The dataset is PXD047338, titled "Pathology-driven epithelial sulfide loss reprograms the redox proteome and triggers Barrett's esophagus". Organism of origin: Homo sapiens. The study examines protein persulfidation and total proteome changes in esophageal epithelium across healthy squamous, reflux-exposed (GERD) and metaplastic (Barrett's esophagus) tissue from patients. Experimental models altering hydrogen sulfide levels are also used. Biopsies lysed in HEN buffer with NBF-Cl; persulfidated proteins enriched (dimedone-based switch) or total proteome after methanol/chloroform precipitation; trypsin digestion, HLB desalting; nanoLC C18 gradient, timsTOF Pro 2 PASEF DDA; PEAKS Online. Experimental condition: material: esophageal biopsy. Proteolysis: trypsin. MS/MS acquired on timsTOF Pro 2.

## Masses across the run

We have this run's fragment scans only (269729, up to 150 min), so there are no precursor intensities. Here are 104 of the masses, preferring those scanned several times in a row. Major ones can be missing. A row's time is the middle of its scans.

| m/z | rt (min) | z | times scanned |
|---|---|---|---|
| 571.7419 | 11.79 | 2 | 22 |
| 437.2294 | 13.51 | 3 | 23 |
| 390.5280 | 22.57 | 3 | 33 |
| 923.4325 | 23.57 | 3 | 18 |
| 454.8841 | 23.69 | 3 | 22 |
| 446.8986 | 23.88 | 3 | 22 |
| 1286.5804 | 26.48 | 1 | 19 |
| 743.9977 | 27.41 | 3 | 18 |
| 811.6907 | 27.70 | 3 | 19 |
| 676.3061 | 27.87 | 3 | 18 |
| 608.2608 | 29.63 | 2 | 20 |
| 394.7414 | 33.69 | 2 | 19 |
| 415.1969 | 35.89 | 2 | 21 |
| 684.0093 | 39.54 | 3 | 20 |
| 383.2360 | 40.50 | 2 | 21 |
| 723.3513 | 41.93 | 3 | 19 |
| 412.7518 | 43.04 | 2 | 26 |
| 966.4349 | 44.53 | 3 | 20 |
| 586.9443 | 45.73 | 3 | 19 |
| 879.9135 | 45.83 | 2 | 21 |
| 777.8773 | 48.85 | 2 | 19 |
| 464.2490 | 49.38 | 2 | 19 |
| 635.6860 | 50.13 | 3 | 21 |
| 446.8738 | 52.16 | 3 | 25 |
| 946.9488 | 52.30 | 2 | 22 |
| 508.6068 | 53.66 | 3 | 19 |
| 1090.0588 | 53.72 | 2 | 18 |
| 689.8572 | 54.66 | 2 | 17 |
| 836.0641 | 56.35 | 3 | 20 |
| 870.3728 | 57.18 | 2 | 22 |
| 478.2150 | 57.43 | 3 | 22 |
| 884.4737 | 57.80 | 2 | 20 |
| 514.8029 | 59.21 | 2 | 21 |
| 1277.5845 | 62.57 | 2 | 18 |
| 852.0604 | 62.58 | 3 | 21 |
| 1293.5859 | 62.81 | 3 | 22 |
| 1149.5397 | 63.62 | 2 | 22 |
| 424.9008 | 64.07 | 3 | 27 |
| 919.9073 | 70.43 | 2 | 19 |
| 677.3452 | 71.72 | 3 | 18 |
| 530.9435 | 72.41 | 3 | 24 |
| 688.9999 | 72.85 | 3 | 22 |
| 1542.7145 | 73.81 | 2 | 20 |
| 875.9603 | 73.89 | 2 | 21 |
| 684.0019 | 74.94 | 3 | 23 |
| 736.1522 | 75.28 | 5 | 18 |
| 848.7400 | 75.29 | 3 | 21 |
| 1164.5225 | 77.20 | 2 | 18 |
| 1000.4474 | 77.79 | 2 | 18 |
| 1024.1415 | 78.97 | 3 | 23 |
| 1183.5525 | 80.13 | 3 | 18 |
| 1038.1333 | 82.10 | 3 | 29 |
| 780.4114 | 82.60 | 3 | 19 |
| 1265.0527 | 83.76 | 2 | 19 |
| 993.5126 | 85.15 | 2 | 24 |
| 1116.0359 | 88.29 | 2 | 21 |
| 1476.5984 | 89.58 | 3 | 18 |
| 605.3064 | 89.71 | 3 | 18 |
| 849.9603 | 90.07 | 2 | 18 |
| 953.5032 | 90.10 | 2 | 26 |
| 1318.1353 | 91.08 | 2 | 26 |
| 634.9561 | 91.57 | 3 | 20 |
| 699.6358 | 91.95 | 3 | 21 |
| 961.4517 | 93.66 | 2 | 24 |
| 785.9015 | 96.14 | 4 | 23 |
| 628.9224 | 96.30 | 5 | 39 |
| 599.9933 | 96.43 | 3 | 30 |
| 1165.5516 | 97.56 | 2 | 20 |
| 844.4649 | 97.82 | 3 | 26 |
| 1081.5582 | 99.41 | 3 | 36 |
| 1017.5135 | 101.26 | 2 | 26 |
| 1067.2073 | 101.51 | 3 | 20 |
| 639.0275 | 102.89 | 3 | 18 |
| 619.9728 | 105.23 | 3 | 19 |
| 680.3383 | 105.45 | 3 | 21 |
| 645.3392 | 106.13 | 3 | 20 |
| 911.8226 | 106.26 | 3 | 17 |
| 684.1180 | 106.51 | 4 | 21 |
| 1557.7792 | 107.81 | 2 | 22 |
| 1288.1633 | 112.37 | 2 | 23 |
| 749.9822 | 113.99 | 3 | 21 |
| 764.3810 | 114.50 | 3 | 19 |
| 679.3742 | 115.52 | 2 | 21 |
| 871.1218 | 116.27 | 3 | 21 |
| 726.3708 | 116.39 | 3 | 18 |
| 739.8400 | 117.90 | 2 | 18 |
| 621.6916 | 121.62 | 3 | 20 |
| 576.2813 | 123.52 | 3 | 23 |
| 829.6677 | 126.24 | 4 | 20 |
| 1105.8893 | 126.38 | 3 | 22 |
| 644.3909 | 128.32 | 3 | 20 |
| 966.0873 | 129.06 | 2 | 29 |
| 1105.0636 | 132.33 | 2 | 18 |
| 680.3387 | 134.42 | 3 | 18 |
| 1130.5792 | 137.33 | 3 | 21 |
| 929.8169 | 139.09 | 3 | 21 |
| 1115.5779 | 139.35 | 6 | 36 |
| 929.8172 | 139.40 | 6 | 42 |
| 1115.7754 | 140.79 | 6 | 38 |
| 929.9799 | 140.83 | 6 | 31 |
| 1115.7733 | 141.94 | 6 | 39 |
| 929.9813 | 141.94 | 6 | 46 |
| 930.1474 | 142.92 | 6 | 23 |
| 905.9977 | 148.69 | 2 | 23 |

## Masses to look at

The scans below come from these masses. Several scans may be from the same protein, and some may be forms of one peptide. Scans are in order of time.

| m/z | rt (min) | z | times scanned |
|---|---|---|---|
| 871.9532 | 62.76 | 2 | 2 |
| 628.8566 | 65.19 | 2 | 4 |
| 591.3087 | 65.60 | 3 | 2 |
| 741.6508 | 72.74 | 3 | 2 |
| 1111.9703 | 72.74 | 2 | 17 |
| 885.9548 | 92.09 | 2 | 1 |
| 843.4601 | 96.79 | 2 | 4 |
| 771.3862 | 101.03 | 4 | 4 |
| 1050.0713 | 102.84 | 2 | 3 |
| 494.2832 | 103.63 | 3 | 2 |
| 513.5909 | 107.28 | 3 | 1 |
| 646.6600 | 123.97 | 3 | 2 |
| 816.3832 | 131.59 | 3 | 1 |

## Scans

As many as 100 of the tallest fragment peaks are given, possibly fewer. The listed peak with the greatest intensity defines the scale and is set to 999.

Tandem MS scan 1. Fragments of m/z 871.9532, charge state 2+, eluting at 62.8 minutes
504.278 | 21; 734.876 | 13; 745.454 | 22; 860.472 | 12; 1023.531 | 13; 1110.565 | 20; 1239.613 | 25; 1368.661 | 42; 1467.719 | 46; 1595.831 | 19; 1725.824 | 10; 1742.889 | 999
Peak identities:
- 745.45: y6
- 860.47: y7
- 1023.53: y8
- 1110.57: y9
- 1368.66: y11
- 1467.72: y12
- 1595.83: y13
- 504.28: b4
- 1239.61: b10
- 1742.89: parent
Match: FKVEESYDLKDTLR
Assignment confidence: confident, 99%

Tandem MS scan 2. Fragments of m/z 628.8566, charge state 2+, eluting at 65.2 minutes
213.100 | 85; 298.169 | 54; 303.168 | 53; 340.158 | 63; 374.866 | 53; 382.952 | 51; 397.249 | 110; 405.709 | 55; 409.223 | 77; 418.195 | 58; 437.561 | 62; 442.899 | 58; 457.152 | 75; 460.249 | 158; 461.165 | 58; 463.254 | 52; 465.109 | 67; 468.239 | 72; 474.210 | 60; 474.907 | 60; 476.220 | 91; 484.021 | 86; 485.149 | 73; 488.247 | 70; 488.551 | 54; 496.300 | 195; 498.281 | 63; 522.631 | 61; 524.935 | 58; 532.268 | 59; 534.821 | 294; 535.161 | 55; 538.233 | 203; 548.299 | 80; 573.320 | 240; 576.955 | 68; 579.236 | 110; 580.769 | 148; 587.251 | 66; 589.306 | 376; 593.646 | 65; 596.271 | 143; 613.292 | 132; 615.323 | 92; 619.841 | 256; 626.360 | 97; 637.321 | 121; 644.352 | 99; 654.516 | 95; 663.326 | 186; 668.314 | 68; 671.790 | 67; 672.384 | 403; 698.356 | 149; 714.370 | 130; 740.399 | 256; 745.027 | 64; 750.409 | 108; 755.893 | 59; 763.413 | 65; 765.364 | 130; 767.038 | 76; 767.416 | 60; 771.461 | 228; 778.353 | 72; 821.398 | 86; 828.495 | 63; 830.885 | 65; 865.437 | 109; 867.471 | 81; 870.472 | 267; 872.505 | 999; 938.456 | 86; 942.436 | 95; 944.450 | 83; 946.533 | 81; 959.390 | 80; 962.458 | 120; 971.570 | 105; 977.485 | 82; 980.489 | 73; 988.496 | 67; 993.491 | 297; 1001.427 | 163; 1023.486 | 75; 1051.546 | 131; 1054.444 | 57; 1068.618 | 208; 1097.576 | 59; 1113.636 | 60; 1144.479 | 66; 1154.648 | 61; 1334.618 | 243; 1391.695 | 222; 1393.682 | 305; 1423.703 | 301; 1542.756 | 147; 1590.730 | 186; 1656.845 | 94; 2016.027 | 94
Peak identities:
- 460.25: y4
- 573.32: y5
- 672.38: y6
- 771.46: y7
- 872.51: y8
- 971.57: y9
- 1068.62: y10
- 534.82: y10^2+
- 468.24: b5-18
- 619.84: parent-18^2+
Match: STPVTVVLPDTK
Assignment confidence: confident, 99%

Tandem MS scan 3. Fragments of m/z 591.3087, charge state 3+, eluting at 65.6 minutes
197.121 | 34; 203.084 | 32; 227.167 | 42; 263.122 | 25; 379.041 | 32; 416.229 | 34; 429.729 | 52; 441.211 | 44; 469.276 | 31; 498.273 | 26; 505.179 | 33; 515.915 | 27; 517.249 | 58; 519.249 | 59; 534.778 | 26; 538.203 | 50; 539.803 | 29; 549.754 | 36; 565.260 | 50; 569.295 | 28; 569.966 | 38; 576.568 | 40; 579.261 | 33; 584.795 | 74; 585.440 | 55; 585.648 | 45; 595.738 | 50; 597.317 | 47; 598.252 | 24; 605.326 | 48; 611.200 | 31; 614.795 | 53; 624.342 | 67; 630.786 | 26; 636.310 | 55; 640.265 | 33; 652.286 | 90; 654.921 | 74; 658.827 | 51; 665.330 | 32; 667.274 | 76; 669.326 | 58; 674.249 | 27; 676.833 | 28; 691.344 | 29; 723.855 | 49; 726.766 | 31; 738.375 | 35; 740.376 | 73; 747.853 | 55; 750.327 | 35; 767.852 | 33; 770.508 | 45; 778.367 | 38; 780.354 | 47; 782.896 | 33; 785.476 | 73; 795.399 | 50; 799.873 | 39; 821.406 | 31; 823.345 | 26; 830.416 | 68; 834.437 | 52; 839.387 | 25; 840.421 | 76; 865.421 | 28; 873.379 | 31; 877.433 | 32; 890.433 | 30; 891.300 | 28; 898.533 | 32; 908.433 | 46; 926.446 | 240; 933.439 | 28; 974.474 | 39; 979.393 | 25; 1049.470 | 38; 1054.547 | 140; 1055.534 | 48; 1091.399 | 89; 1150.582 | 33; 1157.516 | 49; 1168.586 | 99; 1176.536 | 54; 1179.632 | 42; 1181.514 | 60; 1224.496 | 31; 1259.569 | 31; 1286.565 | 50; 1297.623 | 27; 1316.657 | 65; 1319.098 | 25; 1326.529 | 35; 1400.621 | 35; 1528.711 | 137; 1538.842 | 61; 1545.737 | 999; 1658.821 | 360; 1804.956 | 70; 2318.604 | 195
Peak identities:
- 738.38: y6
- 926.45: y8
- 1054.55: y9
- 1168.59: y10
- 584.80: y10^2+
- 1545.74: y13
- 515.92: y13^3+
- 1658.82: y14
- 605.33: y5-18
- 821.41: y7-18
- 908.43: y8-18
- 1150.58: y10-18
- 1297.62: y11-18
- 1528.71: y13-17
- 747.85: b13-18^2+
Match: LLTEFNKSTDAYELK
Assignment confidence: probable, 90%

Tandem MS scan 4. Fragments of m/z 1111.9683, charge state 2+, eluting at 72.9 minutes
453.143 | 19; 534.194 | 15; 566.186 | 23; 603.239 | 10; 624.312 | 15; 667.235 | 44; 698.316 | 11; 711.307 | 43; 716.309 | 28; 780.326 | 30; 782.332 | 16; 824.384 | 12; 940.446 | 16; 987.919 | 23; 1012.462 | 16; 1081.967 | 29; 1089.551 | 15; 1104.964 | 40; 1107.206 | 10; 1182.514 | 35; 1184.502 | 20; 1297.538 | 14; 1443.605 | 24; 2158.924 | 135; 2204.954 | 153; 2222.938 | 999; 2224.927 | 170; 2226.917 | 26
Peak identities:
- 711.31: y7
- 824.38: y8
- 1182.51: y12
- 1443.61: y14
- 453.14: b4
- 667.24: b6
- 780.33: b7
- 534.19: b5-18
Match: TM[Dioxidation]GMVDIFNGDADLSGM[Oxidation]TGSR
Assignment confidence: unlikely, 20%
Also possible: TMGM[Dioxidation]VDIFNGDADLSGM[Oxidation]TGSR [unlikely, 20%]

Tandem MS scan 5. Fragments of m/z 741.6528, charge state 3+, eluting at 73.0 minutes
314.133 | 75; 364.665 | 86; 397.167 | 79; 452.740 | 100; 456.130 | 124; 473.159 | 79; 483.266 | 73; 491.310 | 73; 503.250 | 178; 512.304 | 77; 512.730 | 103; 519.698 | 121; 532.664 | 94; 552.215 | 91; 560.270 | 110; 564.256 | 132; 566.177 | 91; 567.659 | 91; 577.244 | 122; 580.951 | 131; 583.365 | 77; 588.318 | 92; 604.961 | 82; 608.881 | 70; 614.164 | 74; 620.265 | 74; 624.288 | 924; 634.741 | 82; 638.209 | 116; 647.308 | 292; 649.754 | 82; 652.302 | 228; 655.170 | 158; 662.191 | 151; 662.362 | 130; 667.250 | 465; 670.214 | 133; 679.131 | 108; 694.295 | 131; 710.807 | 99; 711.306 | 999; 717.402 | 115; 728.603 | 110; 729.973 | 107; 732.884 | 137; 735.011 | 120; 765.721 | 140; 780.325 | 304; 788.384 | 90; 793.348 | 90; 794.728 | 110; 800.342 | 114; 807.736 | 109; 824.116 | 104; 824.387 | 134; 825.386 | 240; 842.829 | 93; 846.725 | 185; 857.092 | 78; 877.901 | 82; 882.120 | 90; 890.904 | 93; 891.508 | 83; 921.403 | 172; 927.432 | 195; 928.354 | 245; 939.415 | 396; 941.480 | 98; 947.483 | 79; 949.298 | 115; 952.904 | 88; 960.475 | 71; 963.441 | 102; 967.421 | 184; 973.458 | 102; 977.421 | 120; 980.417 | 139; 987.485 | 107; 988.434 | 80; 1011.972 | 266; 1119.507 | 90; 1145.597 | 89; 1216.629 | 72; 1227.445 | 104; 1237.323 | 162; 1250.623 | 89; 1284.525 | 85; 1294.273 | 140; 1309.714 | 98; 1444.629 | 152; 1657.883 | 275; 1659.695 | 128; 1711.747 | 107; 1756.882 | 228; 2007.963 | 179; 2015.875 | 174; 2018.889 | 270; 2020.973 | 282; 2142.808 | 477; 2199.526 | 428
Peak identities:
- 624.29: y6
- 711.31: y7
- 824.39: y8
- 939.42: y9
- 967.42: y18^2+
- 552.22: b5
- 667.25: b6
- 780.33: b7
- 1284.53: b12
- 647.31: y7-64
- 694.30: y7-17
- 921.40: y9-18
Match: TMGM[Dioxidation]VDIFNGDADLSGM[Oxidation]TGSR
Assignment confidence: unlikely, 30%
Also possible: TM[Dioxidation]GMVDIFNGDADLSGM[Oxidation]TGSR [unlikely, 10%]

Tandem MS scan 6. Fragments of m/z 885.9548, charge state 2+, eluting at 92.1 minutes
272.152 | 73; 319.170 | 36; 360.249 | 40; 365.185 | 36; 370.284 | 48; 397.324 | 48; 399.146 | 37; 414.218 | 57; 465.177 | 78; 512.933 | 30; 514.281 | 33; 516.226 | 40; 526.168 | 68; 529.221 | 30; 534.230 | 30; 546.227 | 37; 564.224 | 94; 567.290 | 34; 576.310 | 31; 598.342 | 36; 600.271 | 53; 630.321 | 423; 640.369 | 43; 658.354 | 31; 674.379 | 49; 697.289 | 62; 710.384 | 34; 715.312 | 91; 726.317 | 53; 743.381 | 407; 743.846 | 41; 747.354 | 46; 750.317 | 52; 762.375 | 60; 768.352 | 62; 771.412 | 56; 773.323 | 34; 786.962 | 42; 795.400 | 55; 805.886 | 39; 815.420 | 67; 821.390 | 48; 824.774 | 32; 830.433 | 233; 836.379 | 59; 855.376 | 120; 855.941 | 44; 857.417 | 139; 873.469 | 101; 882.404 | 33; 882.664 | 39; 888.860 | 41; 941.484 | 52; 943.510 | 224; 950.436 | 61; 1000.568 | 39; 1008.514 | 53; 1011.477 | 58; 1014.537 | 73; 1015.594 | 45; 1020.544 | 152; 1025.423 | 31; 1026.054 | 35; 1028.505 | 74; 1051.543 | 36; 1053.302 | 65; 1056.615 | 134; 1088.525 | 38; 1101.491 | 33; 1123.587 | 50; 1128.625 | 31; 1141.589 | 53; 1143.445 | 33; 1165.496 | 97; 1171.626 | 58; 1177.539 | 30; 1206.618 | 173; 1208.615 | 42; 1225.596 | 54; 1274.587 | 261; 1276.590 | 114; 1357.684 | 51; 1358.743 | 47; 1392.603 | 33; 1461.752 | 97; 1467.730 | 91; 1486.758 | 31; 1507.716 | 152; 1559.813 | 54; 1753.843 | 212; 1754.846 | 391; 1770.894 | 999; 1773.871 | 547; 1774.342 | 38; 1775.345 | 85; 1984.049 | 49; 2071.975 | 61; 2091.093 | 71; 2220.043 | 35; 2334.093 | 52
Peak identities:
- 630.32: y6
- 830.43: y8
- 943.51: y9
- 1056.62: y10
- 1171.63: y11
- 1357.68: y13
- 743.38: y14^2+
- 414.22: b3
- 600.27: b5
- 715.31: b6
- 941.48: b8
- 1028.51: b9
- 1141.59: b10
- 1467.73: y14-18
- 697.29: b6-18
- 1011.48: b9-17
- 1123.59: b10-18
- 1507.72: b14-18
- 1770.89: parent
Match: WVQGEDILSLPEGTAR
Assignment confidence: confident, 99%

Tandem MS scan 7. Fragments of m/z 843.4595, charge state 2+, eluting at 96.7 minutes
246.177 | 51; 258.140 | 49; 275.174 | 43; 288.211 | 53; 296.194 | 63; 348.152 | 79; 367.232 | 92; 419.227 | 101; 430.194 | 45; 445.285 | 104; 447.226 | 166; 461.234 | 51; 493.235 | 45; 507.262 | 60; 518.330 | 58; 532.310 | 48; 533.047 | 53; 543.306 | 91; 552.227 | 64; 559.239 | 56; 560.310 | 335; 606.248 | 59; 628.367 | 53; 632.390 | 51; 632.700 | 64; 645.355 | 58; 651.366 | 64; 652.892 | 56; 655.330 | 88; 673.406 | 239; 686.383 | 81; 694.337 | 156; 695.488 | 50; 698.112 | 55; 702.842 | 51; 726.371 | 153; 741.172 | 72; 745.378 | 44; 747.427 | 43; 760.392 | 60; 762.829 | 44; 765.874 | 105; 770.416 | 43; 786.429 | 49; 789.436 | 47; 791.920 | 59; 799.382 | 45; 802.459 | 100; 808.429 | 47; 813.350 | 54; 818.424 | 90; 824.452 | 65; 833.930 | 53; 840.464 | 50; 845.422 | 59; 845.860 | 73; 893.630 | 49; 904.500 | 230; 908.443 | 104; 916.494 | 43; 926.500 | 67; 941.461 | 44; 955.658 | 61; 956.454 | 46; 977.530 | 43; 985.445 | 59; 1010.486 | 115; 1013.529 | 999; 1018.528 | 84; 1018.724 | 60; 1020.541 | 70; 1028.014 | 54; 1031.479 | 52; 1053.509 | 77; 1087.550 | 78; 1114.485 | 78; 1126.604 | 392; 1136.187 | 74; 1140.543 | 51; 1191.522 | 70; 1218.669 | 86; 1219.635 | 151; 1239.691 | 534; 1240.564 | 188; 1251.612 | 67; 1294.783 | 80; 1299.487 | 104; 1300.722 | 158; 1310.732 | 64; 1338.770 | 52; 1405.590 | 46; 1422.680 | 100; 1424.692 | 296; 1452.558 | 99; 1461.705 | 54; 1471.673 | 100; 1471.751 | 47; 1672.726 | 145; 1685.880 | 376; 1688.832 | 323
Peak identities:
- 275.17: y2
- 445.29: y4
- 507.26: y9^2+
- 1239.69: y11
- 1338.77: y12
- 348.15: b3
- 447.23: b4
- 560.31: b5
- 673.41: b6
- 1013.53: b9
- 1126.60: b10
- 258.14: y2-17
Match: SM[Oxidation]IVLLPNEIDGLQK
Assignment confidence: confident, 99%

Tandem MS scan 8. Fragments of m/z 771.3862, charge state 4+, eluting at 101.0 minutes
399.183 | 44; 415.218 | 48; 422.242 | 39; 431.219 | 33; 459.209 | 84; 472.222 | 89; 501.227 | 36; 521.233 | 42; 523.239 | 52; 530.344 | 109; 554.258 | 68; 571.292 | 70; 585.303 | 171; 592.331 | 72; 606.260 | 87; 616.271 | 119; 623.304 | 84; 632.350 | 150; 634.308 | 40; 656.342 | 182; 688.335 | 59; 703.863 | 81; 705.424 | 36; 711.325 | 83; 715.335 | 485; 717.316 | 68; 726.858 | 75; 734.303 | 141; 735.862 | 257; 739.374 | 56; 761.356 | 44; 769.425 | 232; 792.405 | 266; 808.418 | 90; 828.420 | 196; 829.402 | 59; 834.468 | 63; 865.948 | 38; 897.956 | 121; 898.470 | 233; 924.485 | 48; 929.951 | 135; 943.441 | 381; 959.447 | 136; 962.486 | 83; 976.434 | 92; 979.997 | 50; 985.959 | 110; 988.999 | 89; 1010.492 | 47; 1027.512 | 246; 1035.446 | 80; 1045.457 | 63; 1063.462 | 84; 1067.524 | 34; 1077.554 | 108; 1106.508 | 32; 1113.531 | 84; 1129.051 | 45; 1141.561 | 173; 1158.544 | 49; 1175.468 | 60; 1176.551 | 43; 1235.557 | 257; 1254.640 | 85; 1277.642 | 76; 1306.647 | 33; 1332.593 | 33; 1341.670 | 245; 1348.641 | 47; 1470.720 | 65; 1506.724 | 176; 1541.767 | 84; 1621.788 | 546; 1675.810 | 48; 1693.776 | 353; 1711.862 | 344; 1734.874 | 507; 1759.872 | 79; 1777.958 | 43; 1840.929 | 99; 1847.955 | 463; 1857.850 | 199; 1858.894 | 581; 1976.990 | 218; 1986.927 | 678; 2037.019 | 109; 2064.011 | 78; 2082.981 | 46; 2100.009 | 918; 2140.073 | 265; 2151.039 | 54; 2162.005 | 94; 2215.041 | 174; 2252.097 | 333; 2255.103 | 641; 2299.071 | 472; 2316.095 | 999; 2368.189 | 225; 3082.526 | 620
Peak identities: no assignments
Match: no reliable match

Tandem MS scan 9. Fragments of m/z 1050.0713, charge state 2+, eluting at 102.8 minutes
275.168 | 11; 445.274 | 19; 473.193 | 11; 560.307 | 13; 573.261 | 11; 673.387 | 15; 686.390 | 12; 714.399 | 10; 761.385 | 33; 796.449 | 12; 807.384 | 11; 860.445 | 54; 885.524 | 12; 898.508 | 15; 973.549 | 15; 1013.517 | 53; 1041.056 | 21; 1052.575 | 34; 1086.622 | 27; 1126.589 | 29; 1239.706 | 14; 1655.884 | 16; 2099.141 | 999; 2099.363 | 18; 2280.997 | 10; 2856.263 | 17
Relative to scan 7, the neutral mass is about 413.22 Da heavier. Recurring here: scan 7's y2, y4 and y11. Moved by the same mass: that scan's b3 to 761.39 (b7 here), b4 to 860.45 (b8 here), b5 to 973.55 (b9 here), b6 to 1086.62 (b10 here).
Peak identities:
- 275.17: y2
- 445.27: y4
- 560.31: y5
- 673.39: y6
- 1013.52: y9
- 1126.59: y10
- 1239.71: y11
- 761.39: b7
- 860.45: b8
- 973.55: b9
- 1086.62: b10
- 1041.06: parent-18^2+
- 2099.14: parent
Match: GKDLSM[Oxidation]IVLLPNEIDGLQK
Assignment confidence: probable, 90%

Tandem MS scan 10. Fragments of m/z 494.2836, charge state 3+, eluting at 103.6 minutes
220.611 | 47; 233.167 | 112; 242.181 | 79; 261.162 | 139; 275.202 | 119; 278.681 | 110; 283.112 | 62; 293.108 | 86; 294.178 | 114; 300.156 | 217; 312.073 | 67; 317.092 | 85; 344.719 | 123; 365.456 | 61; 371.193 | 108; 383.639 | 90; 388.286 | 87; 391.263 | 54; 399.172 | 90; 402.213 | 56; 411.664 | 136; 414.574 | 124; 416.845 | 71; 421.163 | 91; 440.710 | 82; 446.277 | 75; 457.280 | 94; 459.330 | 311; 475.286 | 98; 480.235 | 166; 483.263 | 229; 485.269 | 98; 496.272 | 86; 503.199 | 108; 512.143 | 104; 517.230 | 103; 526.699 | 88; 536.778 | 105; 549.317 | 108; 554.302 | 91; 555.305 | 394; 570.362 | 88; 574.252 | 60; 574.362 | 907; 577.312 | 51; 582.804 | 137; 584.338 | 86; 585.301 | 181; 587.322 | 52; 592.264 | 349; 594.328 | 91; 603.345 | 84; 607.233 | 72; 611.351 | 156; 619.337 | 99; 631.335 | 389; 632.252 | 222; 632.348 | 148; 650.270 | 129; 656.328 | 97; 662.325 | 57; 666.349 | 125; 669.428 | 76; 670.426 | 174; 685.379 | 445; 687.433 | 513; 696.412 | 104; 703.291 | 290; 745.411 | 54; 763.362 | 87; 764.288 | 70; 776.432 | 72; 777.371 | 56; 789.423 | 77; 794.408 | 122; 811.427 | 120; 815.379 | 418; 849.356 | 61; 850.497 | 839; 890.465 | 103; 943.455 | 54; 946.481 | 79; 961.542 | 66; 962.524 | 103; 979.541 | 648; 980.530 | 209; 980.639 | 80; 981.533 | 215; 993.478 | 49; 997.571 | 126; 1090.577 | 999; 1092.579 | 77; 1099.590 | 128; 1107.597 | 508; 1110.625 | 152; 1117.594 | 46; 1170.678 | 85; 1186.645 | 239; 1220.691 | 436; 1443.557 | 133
Peak identities:
- 275.20: y2
- 388.29: y3
- 459.33: y4
- 574.36: y5
- 687.43: y6
- 850.50: y7
- 979.54: y8
- 1107.60: y9
- 554.30: y9^2+
- 1220.69: y10
- 261.16: b2
- 631.34: b5
- 794.41: b6
- 278.68: y5-18^2+
- 669.43: y6-18
- 670.43: y6-17
- 961.54: y8-18
- 962.52: y8-17
- 1090.58: y9-17
- 485.27: b4-17
- 777.37: b6-17
- 890.47: b7-17
- 233.17: a2
- 603.35: a5
- 300.16: int LDA
- 371.19: int LQE
Match: LFLQEYLDAIKK
Assignment confidence: confident, 99%

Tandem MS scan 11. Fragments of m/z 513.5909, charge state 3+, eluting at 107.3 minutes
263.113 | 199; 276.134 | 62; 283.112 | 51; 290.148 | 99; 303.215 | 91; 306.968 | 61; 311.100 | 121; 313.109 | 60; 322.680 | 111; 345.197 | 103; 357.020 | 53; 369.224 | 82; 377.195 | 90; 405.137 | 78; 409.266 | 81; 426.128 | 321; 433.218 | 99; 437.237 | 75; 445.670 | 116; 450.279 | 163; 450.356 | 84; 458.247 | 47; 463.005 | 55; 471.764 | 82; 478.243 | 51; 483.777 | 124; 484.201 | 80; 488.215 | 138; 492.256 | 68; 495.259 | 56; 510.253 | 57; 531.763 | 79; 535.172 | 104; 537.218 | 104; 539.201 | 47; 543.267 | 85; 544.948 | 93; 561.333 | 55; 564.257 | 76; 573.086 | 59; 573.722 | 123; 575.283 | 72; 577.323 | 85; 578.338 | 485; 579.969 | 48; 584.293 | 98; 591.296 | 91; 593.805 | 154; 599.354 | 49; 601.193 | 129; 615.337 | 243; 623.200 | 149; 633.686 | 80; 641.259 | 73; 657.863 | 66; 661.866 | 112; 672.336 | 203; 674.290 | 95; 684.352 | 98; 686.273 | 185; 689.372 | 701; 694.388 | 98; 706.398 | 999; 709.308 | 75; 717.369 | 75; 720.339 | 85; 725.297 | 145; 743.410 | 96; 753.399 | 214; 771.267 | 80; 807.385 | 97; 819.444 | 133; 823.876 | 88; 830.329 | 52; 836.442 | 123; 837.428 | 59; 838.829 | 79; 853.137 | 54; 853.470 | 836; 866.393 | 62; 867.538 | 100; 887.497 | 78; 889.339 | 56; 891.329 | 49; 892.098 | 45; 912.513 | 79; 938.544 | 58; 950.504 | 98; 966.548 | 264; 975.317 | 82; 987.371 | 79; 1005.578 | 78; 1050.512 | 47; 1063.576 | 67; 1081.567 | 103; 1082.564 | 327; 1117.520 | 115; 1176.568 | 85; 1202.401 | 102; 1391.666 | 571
Peak identities:
- 303.22: y2
- 450.28: y3
- 578.34: y4
- 706.40: y5
- 853.47: y6
- 966.55: y7
- 483.78: y7^2+
- 1081.57: y8
- 1391.67: y10
- 311.10: b2
- 686.27: b5
- 689.37: y5-17
- 836.44: y6-17
- 1063.58: y8-18
- 283.11: a2
- 426.13: int M[Dioxidation]FD
Match: FM[Dioxidation]FDLFQQFRK
Assignment confidence: probable, 90%

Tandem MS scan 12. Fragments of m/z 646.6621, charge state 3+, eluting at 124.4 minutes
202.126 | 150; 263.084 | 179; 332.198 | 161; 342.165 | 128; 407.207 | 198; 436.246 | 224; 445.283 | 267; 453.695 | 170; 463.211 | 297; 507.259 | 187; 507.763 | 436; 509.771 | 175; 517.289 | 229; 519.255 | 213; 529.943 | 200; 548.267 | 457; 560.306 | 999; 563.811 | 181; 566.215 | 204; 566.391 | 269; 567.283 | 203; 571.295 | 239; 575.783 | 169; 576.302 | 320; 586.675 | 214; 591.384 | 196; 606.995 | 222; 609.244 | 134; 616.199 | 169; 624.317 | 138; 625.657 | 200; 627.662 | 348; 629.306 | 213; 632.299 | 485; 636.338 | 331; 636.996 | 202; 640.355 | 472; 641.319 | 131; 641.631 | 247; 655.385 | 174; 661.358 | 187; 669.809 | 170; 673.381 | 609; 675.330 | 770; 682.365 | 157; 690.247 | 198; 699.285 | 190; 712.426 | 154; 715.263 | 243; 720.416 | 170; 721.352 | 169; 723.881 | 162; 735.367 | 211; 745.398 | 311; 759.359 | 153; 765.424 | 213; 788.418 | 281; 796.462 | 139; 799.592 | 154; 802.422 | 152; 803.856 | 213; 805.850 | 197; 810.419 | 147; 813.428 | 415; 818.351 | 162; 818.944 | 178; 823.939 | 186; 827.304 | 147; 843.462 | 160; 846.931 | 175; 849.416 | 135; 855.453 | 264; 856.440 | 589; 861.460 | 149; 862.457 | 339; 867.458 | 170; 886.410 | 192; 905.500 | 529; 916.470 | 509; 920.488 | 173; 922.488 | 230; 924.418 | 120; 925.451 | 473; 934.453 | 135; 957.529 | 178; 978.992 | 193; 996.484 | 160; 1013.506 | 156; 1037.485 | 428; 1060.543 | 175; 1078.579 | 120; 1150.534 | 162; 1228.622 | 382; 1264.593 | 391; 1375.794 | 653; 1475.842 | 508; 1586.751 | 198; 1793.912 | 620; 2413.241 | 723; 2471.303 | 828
Relative to scan 9, this peptide measures about 161.16 Da lighter. Shared peaks include scan 9's y4, y5, y6 and y9. Shifted by that mass: that scan's b8 to 699.29 (b6 here), b10 to 925.45 (b8 here).
Peak identities:
- 445.28: y4
- 560.31: y5
- 673.38: y6
- 802.42: y7
- 916.47: y8
- 1013.51: y9
- 507.26: y9^2+
- 563.81: y10^2+
- 843.46: y15^2+
- 699.29: b6
- 925.45: b8
- 655.39: y6-18
- 996.48: y9-17
- 661.36: y12-17^2+
- 861.46: b8-64
Match: DLSM[Oxidation]IVLLPNEIDGLQK with an aluminium ion in place of three protons (+23.958 Da) (unlocalised)
Assignment confidence: probable, 90%

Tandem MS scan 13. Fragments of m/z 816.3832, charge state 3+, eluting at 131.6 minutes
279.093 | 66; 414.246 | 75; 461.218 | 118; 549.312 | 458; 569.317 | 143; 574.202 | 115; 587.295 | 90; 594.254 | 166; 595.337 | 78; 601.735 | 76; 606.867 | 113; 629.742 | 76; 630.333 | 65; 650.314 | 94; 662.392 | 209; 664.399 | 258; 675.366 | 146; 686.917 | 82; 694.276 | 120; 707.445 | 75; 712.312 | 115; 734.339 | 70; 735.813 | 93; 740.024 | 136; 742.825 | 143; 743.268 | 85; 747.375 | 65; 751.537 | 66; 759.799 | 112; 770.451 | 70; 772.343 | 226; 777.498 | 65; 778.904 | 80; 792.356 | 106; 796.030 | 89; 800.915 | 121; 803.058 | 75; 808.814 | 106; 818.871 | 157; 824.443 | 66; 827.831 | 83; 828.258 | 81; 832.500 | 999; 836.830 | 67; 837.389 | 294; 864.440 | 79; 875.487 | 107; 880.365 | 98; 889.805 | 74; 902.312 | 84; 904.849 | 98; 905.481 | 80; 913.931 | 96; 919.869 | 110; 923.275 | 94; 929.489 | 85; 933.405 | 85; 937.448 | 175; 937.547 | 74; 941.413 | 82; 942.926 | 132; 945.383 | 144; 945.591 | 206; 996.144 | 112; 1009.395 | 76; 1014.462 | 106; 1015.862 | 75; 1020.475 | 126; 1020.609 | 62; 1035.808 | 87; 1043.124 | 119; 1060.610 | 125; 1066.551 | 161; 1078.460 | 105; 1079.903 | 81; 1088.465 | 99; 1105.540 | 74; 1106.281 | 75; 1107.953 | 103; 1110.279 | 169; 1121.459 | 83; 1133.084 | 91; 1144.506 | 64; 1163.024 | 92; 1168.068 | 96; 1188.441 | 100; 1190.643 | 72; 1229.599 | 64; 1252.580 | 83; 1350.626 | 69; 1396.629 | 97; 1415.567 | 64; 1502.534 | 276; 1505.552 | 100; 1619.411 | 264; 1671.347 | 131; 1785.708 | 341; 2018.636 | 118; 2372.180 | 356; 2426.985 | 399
Peak identities:
- 549.31: y4
- 662.39: y5
- 832.50: y7
- 945.59: y8
- 1060.61: y9
- 595.34: y10^2+
- 574.20: b5
- 629.74: b11^2+
- 694.28: b12^2+
- 1502.53: b13
- 836.83: b15^2+
- 827.83: b15-18^2+
- 1078.46: b19-18^2+
Match: GEEEEFDHDVAEDLGLLQFVR
Assignment confidence: probable, 90%

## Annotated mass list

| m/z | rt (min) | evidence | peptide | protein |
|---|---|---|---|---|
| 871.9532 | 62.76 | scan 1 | FKVEESYDLKDTLR | SERPINB3 |
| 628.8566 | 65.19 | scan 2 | STPVTVVLPDTK | EFTUD2 |
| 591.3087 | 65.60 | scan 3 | LLTEFNKSTDAYELK | SERPINB3 (or a close relative) |
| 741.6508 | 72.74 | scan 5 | TMGM[Dioxidation]VDIFNGDADLSGM[Oxidation]TGSR (only a guess) | SERPINB3, if the peptide is right |
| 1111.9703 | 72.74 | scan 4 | TM[Dioxidation]GMVDIFNGDADLSGM[Oxidation]TGSR (only a guess) | SERPINB3, if the peptide is right |
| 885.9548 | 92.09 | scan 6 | WVQGEDILSLPEGTAR | ALOX12 |
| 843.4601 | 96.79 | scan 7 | SM[Oxidation]IVLLPNEIDGLQK | SERPINB3 (or a close relative) |
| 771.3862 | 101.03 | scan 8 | not assigned | - |
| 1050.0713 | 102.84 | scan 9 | GKDLSM[Oxidation]IVLLPNEIDGLQK | SERPINB3 (or a close relative) |
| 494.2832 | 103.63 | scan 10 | LFLQEYLDAIKK | SERPINB3 |
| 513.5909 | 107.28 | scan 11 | FM[Dioxidation]FDLFQQFRK | SERPINB3 (or a close relative) |
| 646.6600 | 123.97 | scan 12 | DLSM[Oxidation]IVLLPNEIDGLQK + an aluminium ion in place of three protons (+23.958 Da) (site open) | SERPINB3 (or a close relative) |
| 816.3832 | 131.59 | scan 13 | GEEEEFDHDVAEDLGLLQFVR | ALOX12 |

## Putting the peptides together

- Scans 1, 3, 7, 9, 10, 11 and 12: 7 peptides of Serpin B3 (SERPINB3, P29508). These scans cover residues 11-21, 88-102, 114-125, 238-256 and 287-300 of its 390 residues. 5 of the peptides could also come from a close relative. Scans 4 and 5 may belong here too.
- Scans 6 and 13: 2 peptides of Polyunsaturated fatty acid lipoxygenase ALOX12 (ALOX12, P18054). These scans cover residues 44-64 and 99-114 of its 663 residues.